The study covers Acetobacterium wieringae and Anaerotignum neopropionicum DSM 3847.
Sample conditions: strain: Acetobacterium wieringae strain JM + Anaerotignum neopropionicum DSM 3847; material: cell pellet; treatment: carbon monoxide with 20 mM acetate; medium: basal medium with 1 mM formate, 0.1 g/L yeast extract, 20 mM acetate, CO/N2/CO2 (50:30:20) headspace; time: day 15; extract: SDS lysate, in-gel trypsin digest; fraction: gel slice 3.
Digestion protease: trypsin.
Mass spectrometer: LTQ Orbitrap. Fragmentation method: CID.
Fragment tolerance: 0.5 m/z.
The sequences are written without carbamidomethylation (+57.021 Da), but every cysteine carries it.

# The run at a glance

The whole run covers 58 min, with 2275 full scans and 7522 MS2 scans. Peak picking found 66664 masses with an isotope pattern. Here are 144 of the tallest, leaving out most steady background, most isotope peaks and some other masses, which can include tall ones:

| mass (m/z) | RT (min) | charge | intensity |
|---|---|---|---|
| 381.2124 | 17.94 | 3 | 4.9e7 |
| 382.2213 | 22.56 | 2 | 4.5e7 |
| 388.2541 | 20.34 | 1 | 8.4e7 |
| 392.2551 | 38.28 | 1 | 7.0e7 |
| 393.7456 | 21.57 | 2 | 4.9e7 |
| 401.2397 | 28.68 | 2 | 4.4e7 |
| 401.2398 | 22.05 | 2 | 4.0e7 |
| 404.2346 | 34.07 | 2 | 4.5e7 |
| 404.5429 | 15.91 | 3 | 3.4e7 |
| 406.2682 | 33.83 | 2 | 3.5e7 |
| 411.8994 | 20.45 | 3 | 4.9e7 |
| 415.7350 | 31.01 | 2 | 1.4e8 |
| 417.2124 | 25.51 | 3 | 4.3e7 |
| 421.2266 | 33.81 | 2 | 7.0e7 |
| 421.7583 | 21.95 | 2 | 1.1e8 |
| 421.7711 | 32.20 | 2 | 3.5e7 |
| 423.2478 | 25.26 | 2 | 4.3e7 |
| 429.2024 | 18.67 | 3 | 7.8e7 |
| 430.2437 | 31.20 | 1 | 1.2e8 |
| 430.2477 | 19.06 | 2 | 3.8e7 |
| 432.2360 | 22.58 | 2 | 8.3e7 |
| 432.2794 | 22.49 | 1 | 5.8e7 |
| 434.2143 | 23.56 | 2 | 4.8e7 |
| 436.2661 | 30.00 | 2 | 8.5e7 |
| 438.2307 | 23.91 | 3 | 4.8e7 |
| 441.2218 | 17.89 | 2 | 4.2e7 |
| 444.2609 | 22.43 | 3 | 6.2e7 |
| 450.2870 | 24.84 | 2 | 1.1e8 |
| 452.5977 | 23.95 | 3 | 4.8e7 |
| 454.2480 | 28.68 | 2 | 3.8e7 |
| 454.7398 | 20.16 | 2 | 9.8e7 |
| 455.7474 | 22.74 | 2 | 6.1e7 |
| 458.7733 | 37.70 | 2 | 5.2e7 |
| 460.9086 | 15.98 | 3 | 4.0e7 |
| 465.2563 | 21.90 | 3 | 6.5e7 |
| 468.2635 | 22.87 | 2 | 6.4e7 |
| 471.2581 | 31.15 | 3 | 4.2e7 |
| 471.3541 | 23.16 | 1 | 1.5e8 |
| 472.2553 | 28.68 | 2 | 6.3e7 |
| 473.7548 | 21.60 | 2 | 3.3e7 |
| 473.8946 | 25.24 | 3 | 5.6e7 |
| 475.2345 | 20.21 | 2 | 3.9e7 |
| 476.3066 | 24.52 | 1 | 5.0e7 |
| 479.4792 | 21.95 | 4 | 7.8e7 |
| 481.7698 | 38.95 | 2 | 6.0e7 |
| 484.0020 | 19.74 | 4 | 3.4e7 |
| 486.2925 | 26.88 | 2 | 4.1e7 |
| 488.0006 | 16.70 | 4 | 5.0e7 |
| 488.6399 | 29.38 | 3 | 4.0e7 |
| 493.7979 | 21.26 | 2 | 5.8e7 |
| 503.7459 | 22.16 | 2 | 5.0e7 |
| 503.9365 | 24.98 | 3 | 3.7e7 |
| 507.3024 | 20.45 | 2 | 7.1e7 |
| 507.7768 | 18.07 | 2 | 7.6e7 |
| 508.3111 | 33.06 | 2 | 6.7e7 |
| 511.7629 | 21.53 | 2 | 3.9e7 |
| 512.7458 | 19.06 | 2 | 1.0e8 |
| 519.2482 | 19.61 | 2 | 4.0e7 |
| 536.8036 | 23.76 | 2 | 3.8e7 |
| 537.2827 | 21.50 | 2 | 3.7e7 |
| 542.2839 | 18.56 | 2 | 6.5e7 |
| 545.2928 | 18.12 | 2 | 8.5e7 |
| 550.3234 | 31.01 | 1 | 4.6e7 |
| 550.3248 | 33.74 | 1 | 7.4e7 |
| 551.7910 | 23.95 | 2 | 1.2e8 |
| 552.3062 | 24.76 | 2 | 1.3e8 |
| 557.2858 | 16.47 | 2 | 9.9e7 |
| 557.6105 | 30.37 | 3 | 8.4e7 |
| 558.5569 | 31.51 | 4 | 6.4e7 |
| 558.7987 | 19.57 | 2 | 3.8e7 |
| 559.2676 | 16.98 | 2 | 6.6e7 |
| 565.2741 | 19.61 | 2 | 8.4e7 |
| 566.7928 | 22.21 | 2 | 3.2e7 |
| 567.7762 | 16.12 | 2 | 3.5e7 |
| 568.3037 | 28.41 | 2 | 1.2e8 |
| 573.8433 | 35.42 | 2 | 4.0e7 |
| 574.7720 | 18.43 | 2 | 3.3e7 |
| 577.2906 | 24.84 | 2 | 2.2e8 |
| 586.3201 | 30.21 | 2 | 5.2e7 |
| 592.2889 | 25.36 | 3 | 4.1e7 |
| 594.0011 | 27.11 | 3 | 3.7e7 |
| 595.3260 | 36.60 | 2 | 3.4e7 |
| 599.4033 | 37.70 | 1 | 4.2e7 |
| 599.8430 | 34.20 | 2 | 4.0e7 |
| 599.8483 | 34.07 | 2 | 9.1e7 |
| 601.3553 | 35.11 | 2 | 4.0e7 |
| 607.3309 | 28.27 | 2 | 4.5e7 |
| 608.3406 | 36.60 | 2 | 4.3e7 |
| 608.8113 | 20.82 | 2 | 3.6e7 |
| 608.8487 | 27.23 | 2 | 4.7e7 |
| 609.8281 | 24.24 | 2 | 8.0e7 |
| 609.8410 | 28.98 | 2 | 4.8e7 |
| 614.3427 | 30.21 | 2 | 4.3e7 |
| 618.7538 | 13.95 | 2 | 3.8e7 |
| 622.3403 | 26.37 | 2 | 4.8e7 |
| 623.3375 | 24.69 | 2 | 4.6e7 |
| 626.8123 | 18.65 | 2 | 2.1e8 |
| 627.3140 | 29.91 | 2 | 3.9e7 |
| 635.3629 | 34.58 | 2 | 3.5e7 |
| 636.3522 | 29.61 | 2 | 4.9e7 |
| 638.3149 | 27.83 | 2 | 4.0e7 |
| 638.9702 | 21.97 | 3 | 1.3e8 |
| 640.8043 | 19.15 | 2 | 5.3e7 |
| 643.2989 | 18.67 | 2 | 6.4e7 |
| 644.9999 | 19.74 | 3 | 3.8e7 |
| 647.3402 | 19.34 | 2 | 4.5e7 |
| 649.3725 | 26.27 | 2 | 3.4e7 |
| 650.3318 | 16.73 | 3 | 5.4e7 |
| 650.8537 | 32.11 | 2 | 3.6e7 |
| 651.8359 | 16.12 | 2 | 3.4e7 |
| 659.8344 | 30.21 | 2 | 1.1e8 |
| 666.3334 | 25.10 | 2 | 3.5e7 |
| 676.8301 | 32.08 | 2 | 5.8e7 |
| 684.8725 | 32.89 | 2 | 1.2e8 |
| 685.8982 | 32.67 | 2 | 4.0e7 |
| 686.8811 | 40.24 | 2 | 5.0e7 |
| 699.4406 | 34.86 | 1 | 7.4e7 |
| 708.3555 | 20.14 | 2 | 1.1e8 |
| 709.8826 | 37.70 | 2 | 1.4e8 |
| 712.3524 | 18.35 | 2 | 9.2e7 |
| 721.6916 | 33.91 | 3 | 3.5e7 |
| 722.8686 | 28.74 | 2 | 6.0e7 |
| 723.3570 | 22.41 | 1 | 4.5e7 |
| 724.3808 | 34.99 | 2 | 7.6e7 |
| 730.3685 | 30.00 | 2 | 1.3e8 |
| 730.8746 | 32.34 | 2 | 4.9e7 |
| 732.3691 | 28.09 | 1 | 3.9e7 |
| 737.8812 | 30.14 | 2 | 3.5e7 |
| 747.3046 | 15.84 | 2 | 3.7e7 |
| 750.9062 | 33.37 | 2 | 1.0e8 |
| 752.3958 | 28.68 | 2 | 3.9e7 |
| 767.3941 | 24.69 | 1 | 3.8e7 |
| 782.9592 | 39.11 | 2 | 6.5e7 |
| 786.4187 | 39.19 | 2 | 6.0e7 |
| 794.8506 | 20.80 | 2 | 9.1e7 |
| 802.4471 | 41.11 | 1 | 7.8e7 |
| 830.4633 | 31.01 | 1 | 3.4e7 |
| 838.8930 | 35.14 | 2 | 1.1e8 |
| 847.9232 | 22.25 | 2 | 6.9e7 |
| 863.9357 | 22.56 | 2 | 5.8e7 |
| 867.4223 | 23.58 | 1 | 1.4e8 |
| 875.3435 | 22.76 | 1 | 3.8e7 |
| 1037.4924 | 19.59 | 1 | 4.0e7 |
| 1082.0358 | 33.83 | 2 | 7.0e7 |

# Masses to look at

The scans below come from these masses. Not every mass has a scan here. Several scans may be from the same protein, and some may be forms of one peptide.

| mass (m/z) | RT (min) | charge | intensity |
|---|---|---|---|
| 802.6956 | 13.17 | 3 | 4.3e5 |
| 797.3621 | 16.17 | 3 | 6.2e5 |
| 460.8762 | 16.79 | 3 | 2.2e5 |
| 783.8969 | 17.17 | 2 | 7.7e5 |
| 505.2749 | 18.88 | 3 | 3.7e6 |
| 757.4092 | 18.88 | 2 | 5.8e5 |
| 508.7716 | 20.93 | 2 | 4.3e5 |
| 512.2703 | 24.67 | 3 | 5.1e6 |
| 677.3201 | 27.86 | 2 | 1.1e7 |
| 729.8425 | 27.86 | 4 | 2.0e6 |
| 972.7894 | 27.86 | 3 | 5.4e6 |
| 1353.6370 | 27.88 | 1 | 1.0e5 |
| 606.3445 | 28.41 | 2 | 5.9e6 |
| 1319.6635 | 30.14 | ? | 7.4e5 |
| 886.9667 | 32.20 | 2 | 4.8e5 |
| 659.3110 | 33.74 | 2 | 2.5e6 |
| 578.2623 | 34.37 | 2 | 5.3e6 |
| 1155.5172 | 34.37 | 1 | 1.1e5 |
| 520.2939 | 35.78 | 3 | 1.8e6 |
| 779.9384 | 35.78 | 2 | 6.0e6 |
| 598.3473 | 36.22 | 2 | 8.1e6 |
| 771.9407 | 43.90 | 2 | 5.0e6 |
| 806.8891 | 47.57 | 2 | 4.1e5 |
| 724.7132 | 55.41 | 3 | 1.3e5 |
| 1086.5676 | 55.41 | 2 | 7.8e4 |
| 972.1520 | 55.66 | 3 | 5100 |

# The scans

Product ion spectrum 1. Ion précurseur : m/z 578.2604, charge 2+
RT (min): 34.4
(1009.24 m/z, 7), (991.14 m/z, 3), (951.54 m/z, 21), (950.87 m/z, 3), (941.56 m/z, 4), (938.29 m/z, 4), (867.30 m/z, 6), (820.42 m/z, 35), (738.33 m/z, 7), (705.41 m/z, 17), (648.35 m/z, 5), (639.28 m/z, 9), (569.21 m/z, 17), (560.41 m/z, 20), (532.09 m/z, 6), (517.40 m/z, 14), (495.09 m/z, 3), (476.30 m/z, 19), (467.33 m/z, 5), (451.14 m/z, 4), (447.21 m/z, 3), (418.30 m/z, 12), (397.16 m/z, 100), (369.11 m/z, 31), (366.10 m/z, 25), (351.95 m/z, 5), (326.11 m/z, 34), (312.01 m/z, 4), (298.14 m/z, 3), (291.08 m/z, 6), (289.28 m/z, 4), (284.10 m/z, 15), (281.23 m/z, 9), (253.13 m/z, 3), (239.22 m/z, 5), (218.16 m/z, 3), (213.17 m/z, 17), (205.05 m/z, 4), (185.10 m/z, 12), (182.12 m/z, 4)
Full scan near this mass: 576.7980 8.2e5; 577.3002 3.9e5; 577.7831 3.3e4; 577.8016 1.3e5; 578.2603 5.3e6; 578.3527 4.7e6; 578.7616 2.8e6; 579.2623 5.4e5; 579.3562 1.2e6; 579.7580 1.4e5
Peak labels: 218.16 (y2 +AK), 289.28 (y3 +A), 418.30 (y4 +E), 517.40 (y5 +V), 648.35 (y6 +M), 705.41 (y7 +G), 820.42 (y8 +D), 951.54 (y9 +M), 476.30 (y9(2+)), 205.05 (b2 +GF), 451.14 (b4 +MD), 639.28 (b6 +GM), 738.33 (b7 +V), 867.30 (b8 +E), 938.29 (b9 +A), 467.33 (y9-H2O(2+)), 569.21 (prec-H2O(2+))
Assignment: GFMDGMVEAAK 99%

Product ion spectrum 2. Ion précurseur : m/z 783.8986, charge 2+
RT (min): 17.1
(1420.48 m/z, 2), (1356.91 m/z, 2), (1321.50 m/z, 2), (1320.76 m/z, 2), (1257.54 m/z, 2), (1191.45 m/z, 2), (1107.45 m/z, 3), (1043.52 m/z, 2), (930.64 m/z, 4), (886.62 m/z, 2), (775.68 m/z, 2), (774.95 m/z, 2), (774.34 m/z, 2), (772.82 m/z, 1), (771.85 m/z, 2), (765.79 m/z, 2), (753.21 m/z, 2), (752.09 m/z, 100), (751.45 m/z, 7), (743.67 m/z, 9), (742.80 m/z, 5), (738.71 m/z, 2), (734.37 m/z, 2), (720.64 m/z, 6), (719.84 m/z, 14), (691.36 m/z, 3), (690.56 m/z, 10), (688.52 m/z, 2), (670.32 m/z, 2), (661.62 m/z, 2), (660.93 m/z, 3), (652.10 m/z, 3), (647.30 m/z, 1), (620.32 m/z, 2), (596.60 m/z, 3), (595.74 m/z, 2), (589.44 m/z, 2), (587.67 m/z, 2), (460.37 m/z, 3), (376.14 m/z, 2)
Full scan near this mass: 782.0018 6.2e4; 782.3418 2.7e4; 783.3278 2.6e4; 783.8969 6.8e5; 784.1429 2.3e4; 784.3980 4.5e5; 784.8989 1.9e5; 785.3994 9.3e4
Peak labels: 460.37 (y4), 589.44 (y5 +E), 688.52 (y6 +V), 930.64 (y9 +GGK), 596.60 (y11(2+) +NM(+15.99)), 660.93 (y12(2+) +E), 751.45 (b7), 1107.45 (b10 +KVE), 1321.50 (b12 +TI), 1420.48 (b13 +V), 1191.45 (b11-NH3), 774.95 (prec-H2O(2+))
Assignment: M(+15.99)VENM(+15.99)GGKVETIVK 99%

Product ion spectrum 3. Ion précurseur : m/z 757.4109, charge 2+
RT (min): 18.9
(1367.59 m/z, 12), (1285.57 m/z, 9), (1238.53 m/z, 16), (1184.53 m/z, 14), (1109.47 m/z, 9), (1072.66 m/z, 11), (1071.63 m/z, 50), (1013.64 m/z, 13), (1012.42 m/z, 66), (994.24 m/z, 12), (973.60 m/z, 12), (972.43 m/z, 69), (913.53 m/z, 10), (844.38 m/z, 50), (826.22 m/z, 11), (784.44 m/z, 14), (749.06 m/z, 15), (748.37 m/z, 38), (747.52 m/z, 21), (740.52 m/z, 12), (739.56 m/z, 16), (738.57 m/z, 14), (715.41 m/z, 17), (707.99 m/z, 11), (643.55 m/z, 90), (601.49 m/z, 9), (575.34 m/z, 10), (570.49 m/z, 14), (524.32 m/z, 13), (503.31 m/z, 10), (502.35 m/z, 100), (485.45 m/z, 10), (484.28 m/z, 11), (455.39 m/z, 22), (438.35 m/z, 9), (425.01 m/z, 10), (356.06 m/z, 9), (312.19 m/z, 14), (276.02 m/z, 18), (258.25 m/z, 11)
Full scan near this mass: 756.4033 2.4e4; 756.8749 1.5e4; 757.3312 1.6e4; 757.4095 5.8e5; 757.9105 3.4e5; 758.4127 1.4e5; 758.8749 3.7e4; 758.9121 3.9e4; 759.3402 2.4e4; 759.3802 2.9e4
Peak labels: 276.02 (y2 +EK), 502.35 (y4 +PE), 601.49 (y5 +V), 715.41 (y6 +N), 844.38 (y7 +E), 972.43 (y8 +K), 1071.63 (y9 +V), 1184.53 (y10 +I), 1285.57 (y11 +T), 643.55 (y11(2+)), 707.99 (y12(2+) +E), 913.53 (b8), 1012.42 (b9 +V), 1109.47 (b10 +P), 1238.53 (b11 +E), 1367.59 (b12 +E), 484.28 (y4-H2O), 826.22 (y7-H2O), 312.19 (b3-H2O), 425.01 (b4-H2O), 524.32 (b5-H2O), 748.37 (prec-H2O(2+)), 503.31 (y4 13C), 973.60 (y8 13C), 1072.66 (y9 13C)
Assignment: VETIVKENVPEEK 99%

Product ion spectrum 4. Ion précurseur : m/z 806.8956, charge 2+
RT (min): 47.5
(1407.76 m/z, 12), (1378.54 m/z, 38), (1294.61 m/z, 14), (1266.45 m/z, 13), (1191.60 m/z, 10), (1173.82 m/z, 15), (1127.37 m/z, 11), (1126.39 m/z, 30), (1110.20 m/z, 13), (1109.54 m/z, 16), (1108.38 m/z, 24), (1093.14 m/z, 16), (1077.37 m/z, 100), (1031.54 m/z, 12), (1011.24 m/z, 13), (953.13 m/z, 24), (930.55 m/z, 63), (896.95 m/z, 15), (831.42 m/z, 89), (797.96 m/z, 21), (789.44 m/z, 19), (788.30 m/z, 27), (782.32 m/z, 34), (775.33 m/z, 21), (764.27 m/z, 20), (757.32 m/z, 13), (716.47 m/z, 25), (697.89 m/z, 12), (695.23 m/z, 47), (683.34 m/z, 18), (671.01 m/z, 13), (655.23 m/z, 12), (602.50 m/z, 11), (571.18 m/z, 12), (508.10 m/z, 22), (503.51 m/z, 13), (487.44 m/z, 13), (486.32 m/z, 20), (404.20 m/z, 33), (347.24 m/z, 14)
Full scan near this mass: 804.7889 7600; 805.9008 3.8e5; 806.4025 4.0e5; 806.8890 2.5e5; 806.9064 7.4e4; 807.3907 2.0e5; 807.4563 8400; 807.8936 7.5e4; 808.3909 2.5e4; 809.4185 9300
Peak labels: 347.24 (y3 +SLK), 404.20 (y4 +G), 602.50 (y6 +VV), 716.47 (y7 +N), 831.42 (y8 +D), 930.55 (y9 +V), 1378.54 (y12 +DWF), 683.34 (b5), 782.32 (b6 +V), 1011.24 (b8 +DN), 1266.45 (b11 +VVG), 486.32 (y5-NH3), 764.27 (b6-H2O), 508.10 (a4), 655.23 (a5), 797.96 (prec-H2O(2+))
Assignment: SM(+15.99)DWFVDNVVGSLK 80%; SMDW(+15.99)FVDNVVGSLK 10%
Positional isomers that this scan does not fully resolve.

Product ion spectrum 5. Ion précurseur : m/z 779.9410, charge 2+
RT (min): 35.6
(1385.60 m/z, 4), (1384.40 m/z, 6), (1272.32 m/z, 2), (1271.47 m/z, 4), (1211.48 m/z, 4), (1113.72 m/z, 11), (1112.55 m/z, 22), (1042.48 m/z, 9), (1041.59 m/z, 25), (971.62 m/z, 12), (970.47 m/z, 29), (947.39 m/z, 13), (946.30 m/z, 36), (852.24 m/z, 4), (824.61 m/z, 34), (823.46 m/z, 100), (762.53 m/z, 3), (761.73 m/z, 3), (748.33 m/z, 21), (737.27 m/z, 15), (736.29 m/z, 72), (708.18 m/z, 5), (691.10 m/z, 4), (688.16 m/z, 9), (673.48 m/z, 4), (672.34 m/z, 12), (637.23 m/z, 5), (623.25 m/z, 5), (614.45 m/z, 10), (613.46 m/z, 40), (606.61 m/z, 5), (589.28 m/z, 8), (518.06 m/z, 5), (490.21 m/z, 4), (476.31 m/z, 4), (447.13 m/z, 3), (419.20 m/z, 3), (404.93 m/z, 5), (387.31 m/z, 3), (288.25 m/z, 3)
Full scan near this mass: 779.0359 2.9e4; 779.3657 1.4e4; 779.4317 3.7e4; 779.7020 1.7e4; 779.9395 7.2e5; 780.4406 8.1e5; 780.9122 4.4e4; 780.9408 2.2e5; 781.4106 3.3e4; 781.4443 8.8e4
Peak labels: 288.25 (y2 +IR), 387.31 (y3 +V), 613.46 (y5 +PE), 823.46 (y7 +PI), 970.47 (y8 +M(+15.99)), 1041.59 (y9 +A), 1112.55 (y10 +A), 1211.48 (y11 +V), 688.16 (y12(2+) +Y), 447.13 (b4), 589.28 (b6 +AA), 736.29 (b7 +M(+15.99)), 946.30 (b9 +PI), 1271.47 (b12 +PEV), 419.20 (a4), 490.21 (a5), 614.45 (y5 13C), 737.27 (b7 13C), 824.61 (y7 13C), 947.39 (b9 13C), 971.62 (y8 13C), 1042.48 (y9 13C), 1113.72 (y10 13C), 1272.32 (b12 13C)
Assignment: IAYVAAM(+15.99)PIPEVIR 99%

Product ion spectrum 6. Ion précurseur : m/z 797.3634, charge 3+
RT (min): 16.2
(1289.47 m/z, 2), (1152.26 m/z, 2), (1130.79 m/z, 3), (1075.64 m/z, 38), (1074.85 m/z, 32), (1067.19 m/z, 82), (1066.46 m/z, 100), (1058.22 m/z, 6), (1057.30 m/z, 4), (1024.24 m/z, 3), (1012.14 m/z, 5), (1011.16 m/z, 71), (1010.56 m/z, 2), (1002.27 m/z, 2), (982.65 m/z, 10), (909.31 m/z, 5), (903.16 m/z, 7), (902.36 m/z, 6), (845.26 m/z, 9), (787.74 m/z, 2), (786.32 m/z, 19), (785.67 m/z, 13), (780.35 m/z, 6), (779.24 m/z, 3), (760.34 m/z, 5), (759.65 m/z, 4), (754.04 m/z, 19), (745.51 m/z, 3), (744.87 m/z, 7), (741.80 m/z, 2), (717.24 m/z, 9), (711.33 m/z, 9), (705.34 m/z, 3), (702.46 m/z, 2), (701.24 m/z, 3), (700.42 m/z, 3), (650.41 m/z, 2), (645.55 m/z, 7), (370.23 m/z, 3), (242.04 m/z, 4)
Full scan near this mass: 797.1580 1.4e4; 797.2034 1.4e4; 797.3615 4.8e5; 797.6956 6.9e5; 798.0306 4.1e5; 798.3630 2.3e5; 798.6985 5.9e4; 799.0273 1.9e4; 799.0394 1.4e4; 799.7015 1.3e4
Peak labels: 650.41 (y6), 909.31 (y9 +STA), 1024.24 (y10 +D), 1152.26 (y11 +Q), 1289.47 (y12 +H), 645.55 (y12(2+)), 744.87 (y14(2+) +AQ), 845.26 (y16(2+) +VT), 982.65 (y18(2+) +CD), 1011.16 (y19(2+) +G), 1074.85 (y20(2+) +Q), 717.24 (y20(3+)), 759.65 (y21(3+) +Q), 242.04 (b2 +IQ), 370.23 (b3 +Q), 700.42 (y13-H2O(2+)), 786.32 (y15-H2O(2+)), 711.33 (y20-H2O(3+) or y20-NH3(3+)), 754.04 (y21-NH3(3+) or y21-H2O(3+)), 1066.46 (y20-NH3(2+) or y20-H2O(2+))
Assignment: IQQGCDVTAQHQDSTATMEAAK 90%

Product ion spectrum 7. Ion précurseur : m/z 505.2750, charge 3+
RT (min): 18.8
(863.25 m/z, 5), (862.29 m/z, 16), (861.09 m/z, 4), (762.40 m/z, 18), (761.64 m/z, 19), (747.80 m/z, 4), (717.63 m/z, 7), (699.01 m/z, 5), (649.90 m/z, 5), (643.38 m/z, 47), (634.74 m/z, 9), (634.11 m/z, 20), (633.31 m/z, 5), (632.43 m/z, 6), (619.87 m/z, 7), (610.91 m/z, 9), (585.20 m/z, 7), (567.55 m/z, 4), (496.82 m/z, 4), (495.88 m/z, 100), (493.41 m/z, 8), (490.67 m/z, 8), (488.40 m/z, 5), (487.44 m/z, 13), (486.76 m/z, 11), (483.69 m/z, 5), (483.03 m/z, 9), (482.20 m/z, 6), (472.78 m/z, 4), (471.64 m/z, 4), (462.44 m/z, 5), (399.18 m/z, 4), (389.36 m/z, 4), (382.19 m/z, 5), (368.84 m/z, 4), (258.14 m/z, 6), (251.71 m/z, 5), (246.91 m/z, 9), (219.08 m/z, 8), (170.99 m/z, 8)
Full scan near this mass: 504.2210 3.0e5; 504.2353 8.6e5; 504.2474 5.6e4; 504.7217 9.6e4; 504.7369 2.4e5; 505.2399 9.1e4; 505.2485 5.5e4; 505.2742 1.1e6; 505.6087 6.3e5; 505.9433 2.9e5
Peak labels: 251.71 (y4(2+)), 486.76 (y8(2+)), 643.38 (y11(2+) +TIV), 619.87 (b11(2+)), 258.14 (y2-H2O), 610.91 (b11-H2O(2+)), 634.74 (y11-H2O(2+) or y11-NH3(2+))
Assignment: VETIVKENVPEEK 90%

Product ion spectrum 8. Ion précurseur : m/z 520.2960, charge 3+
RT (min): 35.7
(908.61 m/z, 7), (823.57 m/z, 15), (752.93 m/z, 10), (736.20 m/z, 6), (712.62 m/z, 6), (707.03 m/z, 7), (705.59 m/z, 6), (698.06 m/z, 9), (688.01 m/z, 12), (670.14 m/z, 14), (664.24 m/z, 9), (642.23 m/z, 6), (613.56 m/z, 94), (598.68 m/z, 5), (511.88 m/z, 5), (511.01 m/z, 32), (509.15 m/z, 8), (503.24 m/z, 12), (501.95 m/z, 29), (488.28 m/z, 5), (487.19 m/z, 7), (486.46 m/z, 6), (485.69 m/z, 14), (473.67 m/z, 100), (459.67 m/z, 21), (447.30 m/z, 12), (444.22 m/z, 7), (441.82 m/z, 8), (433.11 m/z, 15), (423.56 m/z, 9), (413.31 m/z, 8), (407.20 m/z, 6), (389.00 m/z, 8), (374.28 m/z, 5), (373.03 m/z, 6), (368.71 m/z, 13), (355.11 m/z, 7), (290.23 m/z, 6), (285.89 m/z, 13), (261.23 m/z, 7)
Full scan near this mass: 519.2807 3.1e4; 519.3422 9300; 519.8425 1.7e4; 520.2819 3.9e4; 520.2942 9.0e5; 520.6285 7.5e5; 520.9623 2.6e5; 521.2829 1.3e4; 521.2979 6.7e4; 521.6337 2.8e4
Same neutral mass as scan 5, at another charge and at about the same time. Shared peaks include scan 5's b4, y5, y7 and y12(2+).
Peak labels: 613.56 (y5), 823.57 (y7 +PI), 485.69 (y8(2+) +M(+15.99)), 688.01 (y12(2+)), 447.30 (b4), 368.71 (b7(2+) +AAM(+15.99)), 473.67 (b9(2+) +PI)
Assignment: IAYVAAM(+15.99)PIPEVIR 90%

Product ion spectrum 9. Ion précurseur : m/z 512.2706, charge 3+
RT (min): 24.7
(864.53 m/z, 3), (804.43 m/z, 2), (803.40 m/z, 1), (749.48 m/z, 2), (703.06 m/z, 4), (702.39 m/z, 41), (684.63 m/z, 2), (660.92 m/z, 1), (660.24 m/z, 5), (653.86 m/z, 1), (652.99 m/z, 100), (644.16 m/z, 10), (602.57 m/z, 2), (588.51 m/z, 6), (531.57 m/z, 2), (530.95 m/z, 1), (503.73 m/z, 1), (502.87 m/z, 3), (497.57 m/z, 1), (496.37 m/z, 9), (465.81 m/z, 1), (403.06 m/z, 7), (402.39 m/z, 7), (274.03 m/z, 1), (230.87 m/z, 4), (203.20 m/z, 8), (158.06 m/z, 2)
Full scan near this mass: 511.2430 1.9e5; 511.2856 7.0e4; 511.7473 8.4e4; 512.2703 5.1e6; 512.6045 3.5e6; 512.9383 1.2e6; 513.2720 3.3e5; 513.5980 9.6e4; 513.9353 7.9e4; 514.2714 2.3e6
Peak labels: 588.51 (y11(2+)), 652.99 (y12(2+) +E), 702.39 (y13(2+) +V), 203.20 (a2), 644.16 (b6-H2O or y12-H2O(2+))
Assignment: MVENMGGKVETIVK 90%

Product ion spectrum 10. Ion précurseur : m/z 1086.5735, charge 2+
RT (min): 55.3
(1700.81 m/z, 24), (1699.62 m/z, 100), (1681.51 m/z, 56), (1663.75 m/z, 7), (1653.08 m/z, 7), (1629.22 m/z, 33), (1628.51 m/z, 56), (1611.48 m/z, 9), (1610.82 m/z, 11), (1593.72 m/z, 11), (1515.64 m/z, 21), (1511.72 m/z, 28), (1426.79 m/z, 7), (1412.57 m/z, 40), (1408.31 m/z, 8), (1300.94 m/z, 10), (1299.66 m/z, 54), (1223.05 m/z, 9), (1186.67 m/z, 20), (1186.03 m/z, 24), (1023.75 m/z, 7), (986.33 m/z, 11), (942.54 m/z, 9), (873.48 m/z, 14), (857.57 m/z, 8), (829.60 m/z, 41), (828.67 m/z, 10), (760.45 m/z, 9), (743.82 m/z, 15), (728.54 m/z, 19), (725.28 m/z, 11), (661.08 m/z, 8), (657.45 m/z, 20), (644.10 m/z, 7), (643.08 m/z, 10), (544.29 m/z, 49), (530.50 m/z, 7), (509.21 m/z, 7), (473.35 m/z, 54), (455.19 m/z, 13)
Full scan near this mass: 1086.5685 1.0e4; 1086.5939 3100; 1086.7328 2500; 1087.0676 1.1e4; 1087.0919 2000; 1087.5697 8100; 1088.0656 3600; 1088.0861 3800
Peak labels: 473.35 (y5), 544.29 (y6 +A), 657.45 (y7 +L), 728.54 (y8 +A), 829.60 (y9 +T), 942.54 (y10 +L), 1186.67 (y12 +DE), 1299.66 (y13 +L), 1412.57 (y14 +L), 1511.72 (y15 +V), 661.08 (b7), 760.45 (b8 +V), 873.48 (b9 +L), 986.33 (b10 +L), 1515.64 (b15), 1628.51 (b16 +L), 1699.62 (b17 +A), 455.19 (y5-H2O), 1663.75 (y17-H2O), 643.08 (b7-H2O), 1426.79 (b14-H2O), 1610.82 (b16-H2O), 1700.81 (b17 13C)
Assignment: GGM(+15.99)NDGIVLLDELTALAPGTAK 99%

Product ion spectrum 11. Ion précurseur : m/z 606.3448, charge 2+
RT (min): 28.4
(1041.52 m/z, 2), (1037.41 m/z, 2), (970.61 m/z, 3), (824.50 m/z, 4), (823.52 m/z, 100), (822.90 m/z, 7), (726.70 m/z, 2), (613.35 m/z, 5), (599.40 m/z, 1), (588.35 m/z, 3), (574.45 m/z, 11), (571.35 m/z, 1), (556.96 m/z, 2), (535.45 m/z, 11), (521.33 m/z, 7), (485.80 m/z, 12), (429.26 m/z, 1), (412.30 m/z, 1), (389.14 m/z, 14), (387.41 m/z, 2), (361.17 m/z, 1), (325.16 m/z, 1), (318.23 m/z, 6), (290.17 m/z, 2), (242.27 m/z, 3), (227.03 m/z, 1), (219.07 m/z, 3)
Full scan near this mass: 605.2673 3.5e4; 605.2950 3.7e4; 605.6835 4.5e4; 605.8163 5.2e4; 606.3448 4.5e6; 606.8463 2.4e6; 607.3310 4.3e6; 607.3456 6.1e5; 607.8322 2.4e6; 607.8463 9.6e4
Compared with scan 8, this peptide measures about 347.19 Da lighter. The peaks in common include scan 8's y5, y7 and y8(2+).
Peak labels: 613.35 (y5), 823.52 (y7 +PI), 970.61 (y8 +M(+15.99)), 485.80 (y8(2+)), 521.33 (y9(2+) +A), 556.96 (y10(2+) +A), 242.27 (b3 +VAA), 389.14 (b4 +M(+15.99)), 599.40 (b6 +PI), 824.50 (y7 13C)
Assignment: VAAM(+15.99)PIPEVIR 99%

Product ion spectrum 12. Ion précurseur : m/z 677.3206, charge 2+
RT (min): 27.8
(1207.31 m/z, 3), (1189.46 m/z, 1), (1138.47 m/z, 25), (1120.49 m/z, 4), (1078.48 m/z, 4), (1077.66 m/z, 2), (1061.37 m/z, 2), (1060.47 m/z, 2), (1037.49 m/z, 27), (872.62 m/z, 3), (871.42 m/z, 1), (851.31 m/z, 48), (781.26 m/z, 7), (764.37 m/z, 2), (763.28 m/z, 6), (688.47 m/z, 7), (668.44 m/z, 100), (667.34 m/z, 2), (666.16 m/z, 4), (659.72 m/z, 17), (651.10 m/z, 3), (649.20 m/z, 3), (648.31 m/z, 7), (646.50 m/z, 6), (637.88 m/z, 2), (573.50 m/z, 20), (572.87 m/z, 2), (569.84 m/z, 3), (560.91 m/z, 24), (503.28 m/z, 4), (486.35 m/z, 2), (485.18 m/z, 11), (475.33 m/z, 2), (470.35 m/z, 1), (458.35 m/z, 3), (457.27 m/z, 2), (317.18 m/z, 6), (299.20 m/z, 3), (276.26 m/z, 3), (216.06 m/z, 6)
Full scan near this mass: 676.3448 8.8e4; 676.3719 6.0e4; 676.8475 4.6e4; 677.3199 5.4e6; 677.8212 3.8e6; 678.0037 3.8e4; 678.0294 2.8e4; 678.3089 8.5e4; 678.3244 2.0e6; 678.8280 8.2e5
Peak labels: 276.26 (y2 +EK), 573.50 (y5 +PTV), 688.47 (y6 +D), 851.31 (y7 +Y), 1037.49 (y8 +W), 1138.47 (y9 +T), 569.84 (y9(2+)), 216.06 (b2 +TN), 317.18 (b3 +T), 503.28 (b4 +W), 666.16 (b5 +Y), 781.26 (b6 +D), 1078.48 (b9 +PTV), 458.35 (y4-H2O), 1120.49 (y9-H2O), 560.91 (y9-H2O(2+)), 299.20 (b3-H2O), 485.18 (b4-H2O), 648.31 (b5-H2O), 763.28 (b6-H2O), 1060.47 (b9-H2O), 1189.46 (b10-H2O), 475.33 (a4), 668.44 (prec-H2O(2+)), 667.34 (b5 13C)
Assignment: TNTWYDPTVEK 99%

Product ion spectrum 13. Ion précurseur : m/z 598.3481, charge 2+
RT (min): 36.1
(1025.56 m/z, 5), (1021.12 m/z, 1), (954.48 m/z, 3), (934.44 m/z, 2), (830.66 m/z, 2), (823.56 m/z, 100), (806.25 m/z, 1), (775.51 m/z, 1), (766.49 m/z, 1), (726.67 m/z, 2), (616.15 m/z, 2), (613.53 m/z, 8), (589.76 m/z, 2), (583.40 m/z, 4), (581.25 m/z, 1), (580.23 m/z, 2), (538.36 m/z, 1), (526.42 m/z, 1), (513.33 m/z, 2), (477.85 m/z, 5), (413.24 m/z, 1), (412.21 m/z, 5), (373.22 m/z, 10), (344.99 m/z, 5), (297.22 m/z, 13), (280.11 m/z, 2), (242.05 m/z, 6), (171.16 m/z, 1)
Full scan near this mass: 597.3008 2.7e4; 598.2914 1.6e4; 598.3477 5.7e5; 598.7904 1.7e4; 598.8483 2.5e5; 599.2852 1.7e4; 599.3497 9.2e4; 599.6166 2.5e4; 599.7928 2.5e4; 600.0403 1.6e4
Relative to scan 11, this peptide measures about 15.99 Da lighter. Recurring here: scan 11's b3, y5 and y7. Shifted by that mass, divided by the ion's charge: that scan's b4 to 373.22, b6 to 583.40, y8 to 954.48, y8(2+) to 477.85.
Peak labels: 613.53 (y5), 726.67 (y6 +I), 823.56 (y7 +P), 412.21 (y7(2+)), 954.48 (y8 +M), 477.85 (y8(2+)), 1025.56 (y9 +A), 242.05 (b3 +VAA), 373.22 (b4 +M), 583.40 (b6 +PI), 344.99 (a4)
Assignment: VAAMPIPEVIR 99%

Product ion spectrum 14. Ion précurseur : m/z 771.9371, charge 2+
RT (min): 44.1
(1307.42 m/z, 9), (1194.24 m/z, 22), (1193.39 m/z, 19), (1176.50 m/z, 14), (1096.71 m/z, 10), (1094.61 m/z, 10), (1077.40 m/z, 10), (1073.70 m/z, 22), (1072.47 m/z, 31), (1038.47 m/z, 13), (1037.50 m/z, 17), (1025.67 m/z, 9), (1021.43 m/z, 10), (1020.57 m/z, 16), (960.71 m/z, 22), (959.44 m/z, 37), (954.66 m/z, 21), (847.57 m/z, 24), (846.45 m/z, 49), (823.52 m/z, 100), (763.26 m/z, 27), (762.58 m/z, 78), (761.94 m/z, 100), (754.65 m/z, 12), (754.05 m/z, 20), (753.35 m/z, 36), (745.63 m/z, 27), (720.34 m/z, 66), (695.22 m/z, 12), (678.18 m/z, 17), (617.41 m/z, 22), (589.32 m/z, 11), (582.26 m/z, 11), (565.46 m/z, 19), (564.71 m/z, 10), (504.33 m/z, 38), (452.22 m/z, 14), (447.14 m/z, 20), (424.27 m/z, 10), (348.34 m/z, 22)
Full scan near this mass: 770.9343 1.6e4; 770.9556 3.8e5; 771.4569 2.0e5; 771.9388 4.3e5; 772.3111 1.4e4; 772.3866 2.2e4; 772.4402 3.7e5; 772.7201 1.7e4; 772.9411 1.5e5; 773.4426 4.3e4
Relative to scan 5, this peptide measures about 16.01 Da lighter. Recurring here: that scan's b4, b6 and y7. Moved by the same mass: scan 5's b7 to 720.34, y8 to 954.66, y9 to 1025.67, y10 to 1096.71.
Peak labels: 823.52 (y7), 954.66 (y8 +M), 1025.67 (y9 +A), 1096.71 (y10 +A), 348.34 (b3 +IAY), 447.14 (b4 +V), 589.32 (b6 +AA), 720.34 (b7 +M), 504.33 (y9-H2O(2+)), 762.58 (prec-H2O(2+))
Assignment: IAYVAAMPIPEVIR 90%

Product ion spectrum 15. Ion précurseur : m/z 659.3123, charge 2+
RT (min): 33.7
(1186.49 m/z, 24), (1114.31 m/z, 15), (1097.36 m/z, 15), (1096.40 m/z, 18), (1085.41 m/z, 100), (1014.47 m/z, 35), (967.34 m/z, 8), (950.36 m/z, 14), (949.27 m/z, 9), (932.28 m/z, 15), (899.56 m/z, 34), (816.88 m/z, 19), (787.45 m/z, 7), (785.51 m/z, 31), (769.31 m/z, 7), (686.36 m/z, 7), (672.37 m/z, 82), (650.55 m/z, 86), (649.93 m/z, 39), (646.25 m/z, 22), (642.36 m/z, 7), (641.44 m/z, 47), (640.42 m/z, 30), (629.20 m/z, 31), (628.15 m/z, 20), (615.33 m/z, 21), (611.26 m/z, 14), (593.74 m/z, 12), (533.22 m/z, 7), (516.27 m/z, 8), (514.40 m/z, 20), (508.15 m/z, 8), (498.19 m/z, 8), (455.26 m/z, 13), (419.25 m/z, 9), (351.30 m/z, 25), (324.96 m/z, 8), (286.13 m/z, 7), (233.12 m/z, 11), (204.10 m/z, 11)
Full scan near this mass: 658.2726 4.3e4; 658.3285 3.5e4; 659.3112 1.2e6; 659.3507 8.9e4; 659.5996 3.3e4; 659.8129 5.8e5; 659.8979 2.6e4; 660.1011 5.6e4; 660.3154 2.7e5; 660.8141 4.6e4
Peak labels: 204.10 (y2 +GK), 351.30 (y3 +F), 514.40 (y4 +Y), 615.33 (y5 +T), 672.37 (y6 +G), 785.51 (y7 +L), 899.56 (y8 +N), 1014.47 (y9 +D), 508.15 (y9(2+)), 1085.41 (y10 +A), 1186.49 (y11 +T), 593.74 (y11(2+)), 233.12 (b2 +MT), 419.25 (b4 +AD), 533.22 (b5 +N), 646.25 (b6 +L), 967.34 (b9 +GTY), 1114.31 (b10 +F), 286.13 (b3-H2O), 516.27 (b5-NH3), 628.15 (b6-H2O), 629.20 (b6-NH3), 686.36 (b7-NH3), 787.45 (b8-NH3), 949.27 (b9-H2O), 950.36 (b9-NH3), 1096.40 (b10-H2O), 650.55 (prec-H2O(2+)), 1097.36 (b10-H2O 13C)
Assignment: MTADNLGTYFGK 99%

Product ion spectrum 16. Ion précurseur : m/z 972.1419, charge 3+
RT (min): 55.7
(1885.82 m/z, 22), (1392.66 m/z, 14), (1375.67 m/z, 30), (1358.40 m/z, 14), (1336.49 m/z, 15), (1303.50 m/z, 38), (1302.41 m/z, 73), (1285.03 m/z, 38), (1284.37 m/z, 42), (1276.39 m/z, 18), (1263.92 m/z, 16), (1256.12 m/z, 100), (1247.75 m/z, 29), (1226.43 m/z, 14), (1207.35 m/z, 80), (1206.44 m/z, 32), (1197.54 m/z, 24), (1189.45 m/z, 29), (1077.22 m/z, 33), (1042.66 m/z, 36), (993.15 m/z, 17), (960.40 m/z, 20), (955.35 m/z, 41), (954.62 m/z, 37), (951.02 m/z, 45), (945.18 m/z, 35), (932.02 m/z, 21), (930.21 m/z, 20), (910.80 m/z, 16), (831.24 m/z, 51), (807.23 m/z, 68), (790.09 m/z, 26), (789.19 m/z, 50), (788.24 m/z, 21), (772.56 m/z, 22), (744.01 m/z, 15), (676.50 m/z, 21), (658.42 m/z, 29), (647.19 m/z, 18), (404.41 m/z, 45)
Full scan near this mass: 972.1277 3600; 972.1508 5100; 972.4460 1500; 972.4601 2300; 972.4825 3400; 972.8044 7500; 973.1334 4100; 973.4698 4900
Peak labels: 404.41 (y4), 831.24 (y8), 930.21 (y9 +V), 807.23 (y14(2+)), 955.35 (y17(2+) +ALL), 1189.45 (b12), 1302.41 (b13 +L), 993.15 (b18(2+)), 1042.66 (b19(2+) +V), 1206.44 (b22(2+) +DNV), 1256.12 (b23(2+) +V), 1284.37 (b24(2+) +G), 1197.54 (b22-H2O(2+)), 1375.67 (b26-H2O(2+)), 1077.22 (y10 or y19(2+)), 1303.50 (b13 13C)
Assignment: VPAGTSM(+15.99)TDEALLSM(+15.99)DWFVDNVVGSLK 90%

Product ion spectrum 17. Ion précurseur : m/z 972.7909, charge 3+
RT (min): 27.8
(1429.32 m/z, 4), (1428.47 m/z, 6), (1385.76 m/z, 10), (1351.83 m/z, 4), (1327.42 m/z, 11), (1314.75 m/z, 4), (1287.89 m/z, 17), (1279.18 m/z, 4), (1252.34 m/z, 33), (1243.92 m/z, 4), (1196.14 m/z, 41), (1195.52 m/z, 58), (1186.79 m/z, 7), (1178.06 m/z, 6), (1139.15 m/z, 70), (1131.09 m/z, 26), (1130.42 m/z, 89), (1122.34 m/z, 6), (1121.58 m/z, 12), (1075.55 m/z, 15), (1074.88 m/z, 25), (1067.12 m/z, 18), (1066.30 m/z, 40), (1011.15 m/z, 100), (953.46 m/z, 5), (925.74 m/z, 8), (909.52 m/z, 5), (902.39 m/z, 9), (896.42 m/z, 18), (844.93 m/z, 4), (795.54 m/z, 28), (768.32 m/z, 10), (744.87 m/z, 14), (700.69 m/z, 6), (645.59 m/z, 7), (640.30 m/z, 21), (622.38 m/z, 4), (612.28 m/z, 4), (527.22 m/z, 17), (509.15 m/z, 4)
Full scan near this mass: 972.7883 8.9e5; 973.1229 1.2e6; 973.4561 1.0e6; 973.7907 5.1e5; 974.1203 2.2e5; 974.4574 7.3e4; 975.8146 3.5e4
Against scan 6, this peptide measures about 526.28 Da heavier. Shared peaks include that scan's y9, y14(2+), y16(2+), y19(2+) and y20(2+). Shifted by that mass: scan 6's b2 to 768.32 (b8 here), b3 to 896.42 (b9 here).
Peak labels: 909.52 (y9), 744.87 (y14(2+)), 795.54 (y15(2+) +T), 844.93 (y16(2+) +V), 902.39 (y17(2+) +D), 1011.15 (y19(2+) +GC), 1074.88 (y20(2+) +Q), 1139.15 (y21(2+) +Q), 1195.52 (y22(2+) +I), 1252.34 (y23(2+) +L), 1287.89 (y24(2+) +A), 925.74 (y26(3+) +AE), 527.22 (b6), 640.30 (b7 +I), 768.32 (b8 +Q), 896.42 (b9 +Q), 953.46 (b10 +G), 1314.75 (b25(2+)), 1385.76 (b27(2+) +AA), 509.15 (b6-H2O), 622.38 (b7-H2O), 612.28 (a7), 1130.42 (y21-H2O(2+) or y21-NH3(2+))
Assignment: AAAEALIQQGCDVTAQHQDSTATMEAAK 99%

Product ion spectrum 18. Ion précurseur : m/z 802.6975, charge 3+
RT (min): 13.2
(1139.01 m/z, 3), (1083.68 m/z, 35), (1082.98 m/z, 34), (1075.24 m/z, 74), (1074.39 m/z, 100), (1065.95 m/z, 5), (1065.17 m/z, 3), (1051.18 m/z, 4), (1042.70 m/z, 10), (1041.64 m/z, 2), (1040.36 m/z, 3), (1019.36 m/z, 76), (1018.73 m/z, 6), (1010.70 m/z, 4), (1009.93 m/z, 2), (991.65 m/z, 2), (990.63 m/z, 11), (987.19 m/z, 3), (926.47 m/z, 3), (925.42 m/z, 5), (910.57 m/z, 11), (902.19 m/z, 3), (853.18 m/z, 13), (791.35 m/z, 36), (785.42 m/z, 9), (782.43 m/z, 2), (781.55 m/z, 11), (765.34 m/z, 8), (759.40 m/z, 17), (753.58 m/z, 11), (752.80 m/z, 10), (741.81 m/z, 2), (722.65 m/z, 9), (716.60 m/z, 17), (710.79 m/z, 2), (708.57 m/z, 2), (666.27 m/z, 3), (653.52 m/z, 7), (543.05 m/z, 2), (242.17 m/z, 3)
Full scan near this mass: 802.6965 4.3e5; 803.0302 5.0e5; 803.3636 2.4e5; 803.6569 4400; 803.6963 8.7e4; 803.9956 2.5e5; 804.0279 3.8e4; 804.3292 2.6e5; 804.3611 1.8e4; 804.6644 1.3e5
Compared with scan 6, the neutral mass is about 16.00 Da heavier. The peaks in common include that scan's b2. Shifted by that mass, divided by the ion's charge: scan 6's y6 to 666.27, y9 to 925.42, y10 to 1040.36, y12(2+) to 653.52, y14(2+) to 752.80.
Peak labels: 666.27 (y6), 925.42 (y9 +STA), 1040.36 (y10 +D), 653.52 (y12(2+) +HQ), 752.80 (y14(2+) +AQ), 853.18 (y16(2+) +VT), 910.57 (y17(2+) +D), 990.63 (y18(2+) +C), 1019.36 (y19(2+) +G), 1082.98 (y20(2+) +Q), 722.65 (y20(3+)), 242.17 (b2 +IQ), 1009.93 (y19-H2O(2+)), 759.40 (y21-H2O(3+) or y21-NH3(3+)), 926.47 (y9 13C)
Assignment: IQQGCDVTAQHQDSTATM(+15.99)EAAK 90%

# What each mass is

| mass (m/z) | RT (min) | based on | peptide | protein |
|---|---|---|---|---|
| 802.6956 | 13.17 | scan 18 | IQQGCDVTAQHQDSTATM(+15.99)EAAK | BMP family ABC transporter substrate-binding protein (A0A1F2PES9) |
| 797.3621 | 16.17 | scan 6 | IQQGCDVTAQHQDSTATMEAAK | BMP family ABC transporter substrate-binding protein (A0A1F2PES9) |
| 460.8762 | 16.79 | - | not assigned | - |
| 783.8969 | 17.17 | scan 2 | M(+15.99)VENM(+15.99)GGKVETIVK | BMP family ABC transporter substrate-binding protein (A0A1F2PES9) |
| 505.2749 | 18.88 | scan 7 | VETIVKENVPEEK | BMP family ABC transporter substrate-binding protein (A0A1F2PES9) |
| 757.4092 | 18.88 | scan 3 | VETIVKENVPEEK | BMP family ABC transporter substrate-binding protein (A0A1F2PES9) |
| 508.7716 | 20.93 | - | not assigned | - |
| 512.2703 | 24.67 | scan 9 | MVENMGGKVETIVK | BMP family ABC transporter substrate-binding protein (A0A1F2PES9) |
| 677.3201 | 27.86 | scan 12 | TNTWYDPTVEK | BMP family ABC transporter substrate-binding protein (A0A1F2PES9) |
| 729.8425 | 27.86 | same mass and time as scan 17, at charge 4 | AAAEALIQQGCDVTAQHQDSTATMEAAK | BMP family ABC transporter substrate-binding protein (A0A1F2PES9) |
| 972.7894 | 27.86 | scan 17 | AAAEALIQQGCDVTAQHQDSTATMEAAK | BMP family ABC transporter substrate-binding protein (A0A1F2PES9) |
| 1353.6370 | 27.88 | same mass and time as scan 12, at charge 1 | TNTWYDPTVEK | BMP family ABC transporter substrate-binding protein (A0A1F2PES9) |
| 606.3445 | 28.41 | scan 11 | VAAM(+15.99)PIPEVIR | BMP family ABC transporter substrate-binding protein (A0A1F2PES9) |
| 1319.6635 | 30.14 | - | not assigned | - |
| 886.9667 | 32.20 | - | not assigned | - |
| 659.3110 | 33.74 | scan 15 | MTADNLGTYFGK | BMP family ABC transporter substrate-binding protein (A0A1F2PES9) |
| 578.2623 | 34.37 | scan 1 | GFMDGMVEAAK | BMP family ABC transporter substrate-binding protein (A0A1F2PES9) |
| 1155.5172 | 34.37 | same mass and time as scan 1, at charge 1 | GFMDGMVEAAK | BMP family ABC transporter substrate-binding protein (A0A1F2PES9) |
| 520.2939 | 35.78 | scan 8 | IAYVAAM(+15.99)PIPEVIR | BMP family ABC transporter substrate-binding protein (A0A1F2PES9) |
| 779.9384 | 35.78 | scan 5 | IAYVAAM(+15.99)PIPEVIR | BMP family ABC transporter substrate-binding protein (A0A1F2PES9) |
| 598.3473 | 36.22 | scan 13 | VAAMPIPEVIR | BMP family ABC transporter substrate-binding protein (A0A1F2PES9) |
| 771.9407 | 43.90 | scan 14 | IAYVAAMPIPEVIR | BMP family ABC transporter substrate-binding protein (A0A1F2PES9) |
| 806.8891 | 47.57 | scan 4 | SM(+15.99)DWFVDNVVGSLK (site uncertain) | BMP family ABC transporter substrate-binding protein (A0A1F2PES9) |
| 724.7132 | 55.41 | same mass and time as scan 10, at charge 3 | GGM(+15.99)NDGIVLLDELTALAPGTAK | BMP family ABC transporter substrate-binding protein (A0A1F2PES9) |
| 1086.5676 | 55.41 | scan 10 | GGM(+15.99)NDGIVLLDELTALAPGTAK | BMP family ABC transporter substrate-binding protein (A0A1F2PES9) |
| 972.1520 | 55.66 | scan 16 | VPAGTSM(+15.99)TDEALLSM(+15.99)DWFVDNVVGSLK | BMP family ABC transporter substrate-binding protein (A0A1F2PES9) |

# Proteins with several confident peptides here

- Scans 1, 2, 3, 4, 5, 6, 7, 8, 9, 10, 11, 12, 13, 14, 15, 16, 17 and 18: 12 peptides of BMP family ABC transporter substrate-binding protein (ACWI_25320, A0A1F2PES9, Acetobacterium wieringae). These scans cover residues 60-80, 104-114, 128-139, 160-173, 196-234, 286-307 and 338-364 of its 364 residues.